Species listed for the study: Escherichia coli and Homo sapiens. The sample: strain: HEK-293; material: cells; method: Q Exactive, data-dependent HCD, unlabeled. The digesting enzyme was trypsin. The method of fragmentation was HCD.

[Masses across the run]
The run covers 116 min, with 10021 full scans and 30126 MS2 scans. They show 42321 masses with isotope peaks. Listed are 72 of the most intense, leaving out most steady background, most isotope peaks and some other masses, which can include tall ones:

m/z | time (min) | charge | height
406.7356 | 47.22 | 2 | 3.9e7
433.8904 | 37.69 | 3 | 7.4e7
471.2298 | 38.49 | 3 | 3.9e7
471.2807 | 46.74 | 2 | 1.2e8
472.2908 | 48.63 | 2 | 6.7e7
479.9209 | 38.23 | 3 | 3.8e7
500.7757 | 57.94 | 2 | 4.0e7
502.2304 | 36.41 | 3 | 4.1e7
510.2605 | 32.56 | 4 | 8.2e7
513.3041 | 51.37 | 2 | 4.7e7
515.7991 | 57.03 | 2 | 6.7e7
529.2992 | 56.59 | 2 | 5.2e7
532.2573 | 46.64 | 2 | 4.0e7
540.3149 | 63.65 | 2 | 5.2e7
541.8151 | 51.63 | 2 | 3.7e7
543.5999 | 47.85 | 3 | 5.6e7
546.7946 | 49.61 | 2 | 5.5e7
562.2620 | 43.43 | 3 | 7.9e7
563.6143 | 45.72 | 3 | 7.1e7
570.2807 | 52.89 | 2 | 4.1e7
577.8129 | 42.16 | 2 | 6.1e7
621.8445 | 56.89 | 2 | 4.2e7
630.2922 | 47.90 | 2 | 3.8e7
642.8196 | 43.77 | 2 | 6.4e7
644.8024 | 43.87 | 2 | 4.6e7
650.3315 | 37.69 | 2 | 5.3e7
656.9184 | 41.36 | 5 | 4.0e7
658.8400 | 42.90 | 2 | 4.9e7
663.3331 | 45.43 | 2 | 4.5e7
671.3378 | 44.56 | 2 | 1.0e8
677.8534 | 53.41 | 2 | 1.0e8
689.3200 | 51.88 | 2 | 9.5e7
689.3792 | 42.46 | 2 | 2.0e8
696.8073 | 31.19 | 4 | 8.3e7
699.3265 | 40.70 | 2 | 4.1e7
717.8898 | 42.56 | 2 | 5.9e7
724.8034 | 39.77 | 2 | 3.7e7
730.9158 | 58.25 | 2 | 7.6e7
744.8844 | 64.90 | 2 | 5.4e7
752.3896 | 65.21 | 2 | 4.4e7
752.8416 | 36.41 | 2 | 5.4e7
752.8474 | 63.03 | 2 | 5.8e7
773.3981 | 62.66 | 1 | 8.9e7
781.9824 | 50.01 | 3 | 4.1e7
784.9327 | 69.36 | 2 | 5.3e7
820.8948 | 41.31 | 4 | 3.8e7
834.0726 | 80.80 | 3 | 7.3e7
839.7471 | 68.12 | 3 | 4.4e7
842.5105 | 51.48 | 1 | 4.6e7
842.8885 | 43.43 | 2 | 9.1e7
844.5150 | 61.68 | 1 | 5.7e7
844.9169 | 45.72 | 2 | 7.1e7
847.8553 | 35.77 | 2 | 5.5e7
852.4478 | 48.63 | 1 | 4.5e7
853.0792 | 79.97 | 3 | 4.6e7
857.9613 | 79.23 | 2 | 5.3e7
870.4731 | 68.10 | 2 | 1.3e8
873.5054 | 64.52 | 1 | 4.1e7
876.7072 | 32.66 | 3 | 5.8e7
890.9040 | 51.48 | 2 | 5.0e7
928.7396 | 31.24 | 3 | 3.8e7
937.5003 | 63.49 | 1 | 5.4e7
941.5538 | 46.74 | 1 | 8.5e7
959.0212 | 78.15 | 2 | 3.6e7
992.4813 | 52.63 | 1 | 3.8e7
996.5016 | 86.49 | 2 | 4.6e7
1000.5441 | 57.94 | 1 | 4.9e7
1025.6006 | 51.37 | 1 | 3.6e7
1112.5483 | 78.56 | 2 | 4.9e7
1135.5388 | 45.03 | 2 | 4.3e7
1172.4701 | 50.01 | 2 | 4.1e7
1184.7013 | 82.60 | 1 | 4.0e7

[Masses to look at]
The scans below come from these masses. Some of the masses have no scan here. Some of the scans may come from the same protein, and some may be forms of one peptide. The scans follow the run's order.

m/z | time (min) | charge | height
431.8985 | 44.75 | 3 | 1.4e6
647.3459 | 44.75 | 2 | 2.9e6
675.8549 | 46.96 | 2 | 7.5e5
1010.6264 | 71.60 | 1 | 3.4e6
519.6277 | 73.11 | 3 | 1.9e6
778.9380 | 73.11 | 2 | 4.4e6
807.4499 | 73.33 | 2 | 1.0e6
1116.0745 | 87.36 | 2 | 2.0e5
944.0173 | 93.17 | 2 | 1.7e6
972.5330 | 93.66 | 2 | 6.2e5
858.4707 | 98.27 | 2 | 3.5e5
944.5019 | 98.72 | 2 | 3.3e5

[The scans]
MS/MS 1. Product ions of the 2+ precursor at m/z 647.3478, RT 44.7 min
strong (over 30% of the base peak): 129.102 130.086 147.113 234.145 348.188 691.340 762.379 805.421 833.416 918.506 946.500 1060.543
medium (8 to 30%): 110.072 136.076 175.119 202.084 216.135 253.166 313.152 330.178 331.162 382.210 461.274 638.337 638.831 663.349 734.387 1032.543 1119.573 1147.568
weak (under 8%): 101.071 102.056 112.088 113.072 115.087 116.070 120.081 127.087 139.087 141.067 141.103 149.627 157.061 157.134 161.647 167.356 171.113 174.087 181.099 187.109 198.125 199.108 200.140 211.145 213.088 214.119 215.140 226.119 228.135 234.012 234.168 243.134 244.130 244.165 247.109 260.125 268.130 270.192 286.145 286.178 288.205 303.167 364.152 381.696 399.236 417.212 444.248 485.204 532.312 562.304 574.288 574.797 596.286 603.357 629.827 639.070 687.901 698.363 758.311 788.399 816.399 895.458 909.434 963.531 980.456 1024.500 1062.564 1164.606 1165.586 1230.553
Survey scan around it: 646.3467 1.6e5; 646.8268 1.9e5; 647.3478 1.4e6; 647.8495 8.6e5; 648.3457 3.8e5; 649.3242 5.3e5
Likeliest peptide: LREYEAALNSK
Confidence: almost certain, 99%
Also possible: n/a
From: Lamin-B1 (LMNB1, P20700, Homo sapiens)
Ions assigned:
- 102.056: E immonium
- 112.088: R-NH3 immonium
- 129.102: y1-H2O
- 130.086: y1-NH3
- 136.076: Y immonium
- 147.113: y1
- 174.087: int. NS-CO
- 200.140: int. LN-CO
- 202.084: int. NS
- 216.135: y2-H2O
- 228.135: int. LN
- 234.145: y2
- 253.166: b2-NH3
- 270.192: b2
- 330.178: y3-H2O
- 331.162: y3-NH3
- 348.188: y3
- 364.152: int. YEA
- 381.696: b6^2
- 382.210: b3-NH3
- 399.236: b3
- 417.212: b7^2
- 444.248: y4-NH3
- 461.274: y4
- 532.312: y5
- 562.304: b4
- 574.288: b10^2
- 638.337: precursor-H2O^2
- 638.831: precursor-NH3^2
- 663.349: a5
- 691.340: b5
- 734.387: a6
- 762.379: b6
- 805.421: a7
- 816.399: b7-NH3
- 833.416: b7
- 895.458: y8
- 918.506: a8
- 946.500: b8
- 1024.500: y9
- 1032.543: a9
- 1060.543: b9
- 1147.568: b10

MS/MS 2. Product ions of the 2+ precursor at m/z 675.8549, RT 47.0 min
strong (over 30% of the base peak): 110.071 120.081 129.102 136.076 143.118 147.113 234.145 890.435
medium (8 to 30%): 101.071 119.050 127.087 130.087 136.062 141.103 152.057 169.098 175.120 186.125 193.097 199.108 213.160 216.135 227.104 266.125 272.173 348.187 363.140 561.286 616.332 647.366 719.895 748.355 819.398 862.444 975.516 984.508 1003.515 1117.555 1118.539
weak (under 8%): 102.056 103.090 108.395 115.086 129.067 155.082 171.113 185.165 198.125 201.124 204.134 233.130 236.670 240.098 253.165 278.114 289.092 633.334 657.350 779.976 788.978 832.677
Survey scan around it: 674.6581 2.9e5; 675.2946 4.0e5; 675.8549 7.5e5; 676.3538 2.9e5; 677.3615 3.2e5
Likeliest peptide: LRE(cam)YEAALNSK
Confidence: less likely, 30%
Also possible: LREYE(cam)AALNSK (less likely, 30%); (cam)-LREYEAALNSK (less likely, 25%)
From: Lamin-B1 (LMNB1, P20700, Homo sapiens), if the peptide is right
Ions assigned for the leading candidate:
- 102.056: E immonium
- 129.102: y1-H2O
- 130.087: y1-NH3
- 136.076: Y immonium
- 147.113: y1
- 216.135: y2-H2O
- 234.145: y2
- 253.165: b2-NH3
- 348.187: y3
- 748.355: b5
- 819.398: b6
- 862.444: a7
- 890.435: b7
- 1003.515: b8
- 1117.555: b9

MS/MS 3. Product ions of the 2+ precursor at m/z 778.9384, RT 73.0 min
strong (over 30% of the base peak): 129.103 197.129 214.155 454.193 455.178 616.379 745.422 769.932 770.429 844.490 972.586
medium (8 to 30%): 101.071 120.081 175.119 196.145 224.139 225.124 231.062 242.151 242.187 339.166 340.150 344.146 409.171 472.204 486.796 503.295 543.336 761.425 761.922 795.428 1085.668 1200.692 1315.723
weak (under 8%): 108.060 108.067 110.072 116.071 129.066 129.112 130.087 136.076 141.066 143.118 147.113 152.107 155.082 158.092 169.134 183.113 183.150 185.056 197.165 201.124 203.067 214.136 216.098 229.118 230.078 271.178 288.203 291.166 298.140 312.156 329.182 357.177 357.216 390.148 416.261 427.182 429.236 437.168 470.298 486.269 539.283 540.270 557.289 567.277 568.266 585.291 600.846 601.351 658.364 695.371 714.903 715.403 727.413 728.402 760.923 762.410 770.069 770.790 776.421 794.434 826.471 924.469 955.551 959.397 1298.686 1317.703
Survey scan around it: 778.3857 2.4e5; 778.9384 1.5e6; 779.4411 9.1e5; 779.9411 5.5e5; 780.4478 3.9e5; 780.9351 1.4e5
Likeliest peptide: QLDDLKVELSQLR
Confidence: almost certain, 99%
Also possible: n/a
From: Large ribosomal subunit protein uL29 (RPL35, P42766, Homo sapiens)
Ions assigned:
- 101.071: a1
- 129.112: R immonium
- 158.092: y1-NH3
- 175.119: y1
- 183.113: int. LS-H2O
- 201.124: int. LS
- 203.067: int. DD-CO
- 214.155: a2
- 216.098: int. SQ
- 224.139: b2-H2O
- 225.124: b2-NH3
- 229.118: int. LD
- 231.062: int. DD
- 242.151: b2
- 242.187: int. LK
- 271.178: y2-NH3
- 288.203: y2
- 329.182: a3
- 339.166: b3-H2O
- 340.150: b3-NH3
- 344.146: int. LDD
- 357.177: b3
- 357.216: int. DLK
- 416.261: y3
- 429.236: int. VELS
- 454.193: b4-H2O
- 455.178: b4-NH3
- 470.298: int. LKVE
- 472.204: b4
- 486.269: y4-NH3
- 486.796: y8^2
- 503.295: y4
- 543.336: y9^2
- 567.277: b5-H2O
- 568.266: b5-NH3
- 585.291: b5
- 600.846: y10^2
- 616.379: y5
- 658.364: y11^2
- 695.371: b6-H2O
- 714.903: y12^2
- 715.403: y12^2 iso1
- 727.413: y6-H2O
- 745.422: y6
- 769.932: precursor-H2O^2
- 770.429: precursor-NH3^2
- 794.434: b7-H2O
- 795.428: b7-NH3
- 826.471: y7-H2O
- 844.490: y7
- 924.469: b8-NH3
- 955.551: y8-NH3
- 972.586: y8
- 1085.668: y9
- 1200.692: y10
- 1298.686: y11-NH3
- 1315.723: y11

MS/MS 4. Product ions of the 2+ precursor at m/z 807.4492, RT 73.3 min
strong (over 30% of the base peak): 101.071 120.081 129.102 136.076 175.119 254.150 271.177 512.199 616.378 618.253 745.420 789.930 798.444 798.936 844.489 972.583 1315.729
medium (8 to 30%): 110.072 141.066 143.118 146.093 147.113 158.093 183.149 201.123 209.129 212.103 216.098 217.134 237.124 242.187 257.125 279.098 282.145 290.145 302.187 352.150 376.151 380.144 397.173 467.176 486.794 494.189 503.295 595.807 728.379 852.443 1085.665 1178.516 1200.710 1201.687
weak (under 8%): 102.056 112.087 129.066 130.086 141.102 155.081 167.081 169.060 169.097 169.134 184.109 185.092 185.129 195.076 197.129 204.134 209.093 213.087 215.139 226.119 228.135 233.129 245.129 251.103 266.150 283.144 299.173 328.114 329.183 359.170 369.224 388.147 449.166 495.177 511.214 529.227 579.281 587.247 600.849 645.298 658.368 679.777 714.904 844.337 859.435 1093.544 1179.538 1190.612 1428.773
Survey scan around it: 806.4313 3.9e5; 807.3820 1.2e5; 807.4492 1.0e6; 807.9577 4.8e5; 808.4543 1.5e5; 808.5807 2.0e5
Likeliest peptide: unidentified

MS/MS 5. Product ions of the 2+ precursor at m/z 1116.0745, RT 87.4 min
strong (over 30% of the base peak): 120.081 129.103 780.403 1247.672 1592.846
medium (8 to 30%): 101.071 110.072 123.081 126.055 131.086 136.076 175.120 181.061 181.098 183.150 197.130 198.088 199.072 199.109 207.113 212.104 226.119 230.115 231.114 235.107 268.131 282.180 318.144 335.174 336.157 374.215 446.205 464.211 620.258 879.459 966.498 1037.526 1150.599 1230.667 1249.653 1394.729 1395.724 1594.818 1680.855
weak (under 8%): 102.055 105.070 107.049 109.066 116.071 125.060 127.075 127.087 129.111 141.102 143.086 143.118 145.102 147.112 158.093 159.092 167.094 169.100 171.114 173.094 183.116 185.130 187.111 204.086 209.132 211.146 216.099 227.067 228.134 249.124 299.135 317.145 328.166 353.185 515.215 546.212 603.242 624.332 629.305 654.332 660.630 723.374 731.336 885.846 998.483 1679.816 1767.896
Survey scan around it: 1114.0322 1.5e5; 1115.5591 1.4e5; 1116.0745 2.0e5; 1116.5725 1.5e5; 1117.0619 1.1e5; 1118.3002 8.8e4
Likeliest peptide: SFTQSSPTFPLASVGTTFAQR as its M+1 isotope
Confidence: almost certain, 99%
Also possible: n/a
From: RNA-binding protein 20 (RBM20, Q5T481, Homo sapiens)
Ions assigned:
- 101.071: Q immonium
- 120.081: F immonium
- 129.111: R immonium
- 158.093: y1-NH3
- 171.114: int. PT-CO
- 175.120: y1
- 181.098: int. PT-H2O
- 198.088: int. QS-H2O
- 199.109: int. PT
- 207.113: a2
- 212.104: int. TQ-H2O
- 216.099: int. QS
- 230.115: int. TQ
- 231.114: int. FT-H2O
- 235.107: b2
- 249.124: int. FT
- 282.180: int. PLA
- 299.135: int. TQS-H2O
- 317.145: int. TQS
- 318.144: b3-H2O
- 336.157: b3
- 374.215: y3
- 446.205: b4-H2O
- 464.211: b4
- 620.258: b6-H2O
- 624.332: y12^2
- 723.374: y6
- 780.403: y7
- 879.459: y8
- 966.498: y9
- 1037.526: y10
- 1150.599: y11
- 1230.667: y12-NH3
- 1247.672: y12
- 1394.729: y13
- 1395.724: y13 iso1
- 1592.846: y15

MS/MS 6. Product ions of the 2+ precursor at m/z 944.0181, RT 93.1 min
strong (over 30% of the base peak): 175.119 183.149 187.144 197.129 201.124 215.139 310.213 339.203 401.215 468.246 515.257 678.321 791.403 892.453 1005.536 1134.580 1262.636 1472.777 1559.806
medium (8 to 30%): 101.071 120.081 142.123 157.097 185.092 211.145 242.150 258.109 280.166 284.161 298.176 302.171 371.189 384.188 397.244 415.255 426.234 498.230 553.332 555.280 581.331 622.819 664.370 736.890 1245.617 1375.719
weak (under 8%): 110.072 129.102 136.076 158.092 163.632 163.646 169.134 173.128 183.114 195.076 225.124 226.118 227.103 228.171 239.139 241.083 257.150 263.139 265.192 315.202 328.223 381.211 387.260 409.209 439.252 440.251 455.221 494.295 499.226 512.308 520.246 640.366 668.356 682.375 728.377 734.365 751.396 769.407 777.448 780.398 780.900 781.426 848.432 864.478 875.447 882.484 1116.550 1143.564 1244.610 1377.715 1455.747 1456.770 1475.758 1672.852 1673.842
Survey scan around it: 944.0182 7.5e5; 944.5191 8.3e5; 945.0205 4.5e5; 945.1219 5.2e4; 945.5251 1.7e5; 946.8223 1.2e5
Likeliest peptide: ITISPLQELTLYNPER
Confidence: almost certain, 99%
Also possible: n/a
From: Insulin-like growth factor 2 mRNA-binding protein 3 (IGF2BP3, O00425, Homo sapiens)
Ions assigned:
- 101.071: Q immonium
- 136.076: Y immonium
- 157.097: int. SP-CO
- 158.092: y1-NH3
- 173.128: int. IS-CO
- 175.119: y1
- 183.114: int. IS-H2O
- 183.149: int. PL-CO
- 185.092: int. SP
- 187.144: a2
- 197.129: b2-H2O
- 201.124: int. IS
- 211.145: int. PL
- 215.139: b2
- 227.103: int. PE
- 242.150: int. LQ
- 258.109: int. QE
- 280.166: int. ISP-H2O
- 284.161: int. TIS-H2O
- 298.176: int. ISP
- 302.171: int. TIS
- 310.213: b3-H2O
- 328.223: b3
- 339.203: int. PLQ
- 384.188: y3-NH3
- 387.260: a4
- 397.244: b4-H2O
- 401.215: y3
- 415.255: b4
- 426.234: int. SPLQ
- 468.246: int. PLQE
- 494.295: b5-H2O
- 498.230: y4-NH3
- 512.308: b5
- 515.257: y4
- 581.331: int. PLQEL
- 622.819: y10-H2O^2
- 678.321: y5
- 682.375: int. PLQELT
- 728.377: y12-NH3^2
- 736.890: y12^2
- 791.403: y6
- 864.478: b8-H2O
- 892.453: y7
- 1005.536: y8
- 1134.580: y9
- 1245.617: y10-NH3
- 1262.636: y10
- 1375.719: y11
- 1455.747: y12-NH3
- 1472.777: y12
- 1559.806: y13

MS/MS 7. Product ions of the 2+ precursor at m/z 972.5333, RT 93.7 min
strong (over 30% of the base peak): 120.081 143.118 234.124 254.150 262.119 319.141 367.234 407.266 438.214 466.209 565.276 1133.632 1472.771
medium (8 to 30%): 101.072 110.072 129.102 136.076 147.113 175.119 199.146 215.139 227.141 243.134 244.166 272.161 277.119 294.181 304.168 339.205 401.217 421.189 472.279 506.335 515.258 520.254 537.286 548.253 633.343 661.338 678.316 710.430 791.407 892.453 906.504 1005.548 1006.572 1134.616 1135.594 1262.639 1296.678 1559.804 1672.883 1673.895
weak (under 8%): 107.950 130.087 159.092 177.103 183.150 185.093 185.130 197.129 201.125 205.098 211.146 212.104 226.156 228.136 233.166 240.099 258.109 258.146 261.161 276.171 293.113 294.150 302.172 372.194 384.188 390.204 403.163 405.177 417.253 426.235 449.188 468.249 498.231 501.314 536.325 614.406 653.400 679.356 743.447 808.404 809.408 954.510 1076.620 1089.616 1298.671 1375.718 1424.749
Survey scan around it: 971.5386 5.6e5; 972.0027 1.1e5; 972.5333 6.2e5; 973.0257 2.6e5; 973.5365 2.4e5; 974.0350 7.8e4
Compared with scan 6, this peptide measures about 57.03 Da heavier. Recurring here: scan 6's y5, y6, y7, y8, y10, y11, y12 and y13. Moved by the same mass: that scan's b4 to 472.279.
Likeliest peptide: (cam)-ITISPLQELTLYNPER
Confidence: more likely than not, 70%
Also possible: n/a
From: Insulin-like growth factor 2 mRNA-binding protein 3 (IGF2BP3, O00425, Homo sapiens), if the peptide is right
Ions assigned:
- 101.072: Q immonium
- 136.076: Y immonium
- 143.118: a1
- 175.119: y1
- 244.166: a2
- 254.150: b2-H2O
- 272.161: b2
- 302.172: int. TIS
- 339.205: int. PLQ
- 367.234: b3-H2O
- 384.188: y3-NH3
- 401.217: y3
- 426.235: int. SPLQ
- 468.249: int. PLQE
- 472.279: b4
- 498.231: y4-NH3
- 515.258: y4
- 678.316: y5
- 679.356: y11-H2O^2
- 791.407: y6
- 892.453: y7
- 1005.548: y8
- 1262.639: y10
- 1375.718: y11
- 1472.771: y12
- 1559.804: y13
- 1672.883: y14
- 1673.895: y14 iso1

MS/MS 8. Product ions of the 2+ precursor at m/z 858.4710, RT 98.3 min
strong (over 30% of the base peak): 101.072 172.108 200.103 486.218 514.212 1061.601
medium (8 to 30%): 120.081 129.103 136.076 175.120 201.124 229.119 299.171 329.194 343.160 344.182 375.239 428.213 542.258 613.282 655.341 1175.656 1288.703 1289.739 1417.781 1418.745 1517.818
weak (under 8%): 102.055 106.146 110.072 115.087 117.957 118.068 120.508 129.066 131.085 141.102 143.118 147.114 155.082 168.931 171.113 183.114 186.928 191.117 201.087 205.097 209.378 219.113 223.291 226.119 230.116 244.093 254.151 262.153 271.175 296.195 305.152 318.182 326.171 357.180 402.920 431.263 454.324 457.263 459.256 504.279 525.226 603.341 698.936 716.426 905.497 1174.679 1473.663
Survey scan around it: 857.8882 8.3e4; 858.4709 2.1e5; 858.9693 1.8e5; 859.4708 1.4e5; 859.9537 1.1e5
Likeliest peptide: (cam)-AAVENLPTFLVELSR
Confidence: highly likely, 85%
Also possible: n/a
From: Importin subunit beta-1 (KPNB1, Q14974, Homo sapiens)
Ions assigned:
- 101.072: a1
- 102.055: E immonium
- 120.081: F immonium
- 129.066: b1
- 143.118: int. AV-CO
- 171.113: int. AV
- 172.108: a2
- 175.120: y1
- 183.114: int. LS-H2O
- 200.103: b2
- 201.124: int. LS
- 229.119: int. VE
- 244.093: int. EN
- 262.153: y2
- 271.175: a3
- 299.171: b3
- 343.160: int. VEN
- 357.180: int. ENL
- 375.239: y3
- 428.213: b4
- 504.279: y4
- 525.226: b5-NH3
- 542.258: b5
- 603.341: y5
- 655.341: b6
- 716.426: y6
- 1061.601: y9
- 1174.679: y10
- 1288.703: y11
- 1417.781: y12

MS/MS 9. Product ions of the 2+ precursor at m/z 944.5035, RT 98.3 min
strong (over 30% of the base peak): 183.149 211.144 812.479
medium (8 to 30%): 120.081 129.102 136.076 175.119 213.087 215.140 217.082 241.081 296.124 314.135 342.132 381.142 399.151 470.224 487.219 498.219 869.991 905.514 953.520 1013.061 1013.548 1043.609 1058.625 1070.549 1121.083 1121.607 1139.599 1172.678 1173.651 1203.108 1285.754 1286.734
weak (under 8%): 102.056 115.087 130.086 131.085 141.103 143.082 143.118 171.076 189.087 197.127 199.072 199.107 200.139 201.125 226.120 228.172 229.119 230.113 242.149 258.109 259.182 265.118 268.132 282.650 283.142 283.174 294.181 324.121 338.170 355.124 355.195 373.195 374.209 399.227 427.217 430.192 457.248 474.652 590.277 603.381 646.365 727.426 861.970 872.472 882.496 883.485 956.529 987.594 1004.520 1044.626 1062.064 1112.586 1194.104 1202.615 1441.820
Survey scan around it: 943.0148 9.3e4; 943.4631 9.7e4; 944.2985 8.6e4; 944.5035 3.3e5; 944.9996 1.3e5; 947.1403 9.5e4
Likeliest peptide: no peptide assigned

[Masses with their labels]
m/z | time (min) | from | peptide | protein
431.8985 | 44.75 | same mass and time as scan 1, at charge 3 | LREYEAALNSK | LMNB1
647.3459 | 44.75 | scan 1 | LREYEAALNSK | LMNB1
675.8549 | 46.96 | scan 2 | LRE(cam)YEAALNSK (only a guess) | LMNB1, if the peptide is right
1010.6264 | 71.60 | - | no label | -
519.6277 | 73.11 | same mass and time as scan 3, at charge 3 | QLDDLKVELSQLR | RPL35
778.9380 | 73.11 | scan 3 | QLDDLKVELSQLR | RPL35
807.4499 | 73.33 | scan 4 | no label | -
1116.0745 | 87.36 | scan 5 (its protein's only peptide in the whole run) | SFTQSSPTFPLASVGTTFAQR as its M+1 isotope | RBM20 (rests on one peptide)
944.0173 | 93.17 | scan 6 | ITISPLQELTLYNPER | IGF2BP3
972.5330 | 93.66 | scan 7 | (cam)-ITISPLQELTLYNPER (uncertain) | IGF2BP3, if the peptide is right
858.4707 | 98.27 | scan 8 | (cam)-AAVENLPTFLVELSR | KPNB1
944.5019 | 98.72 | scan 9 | no label | -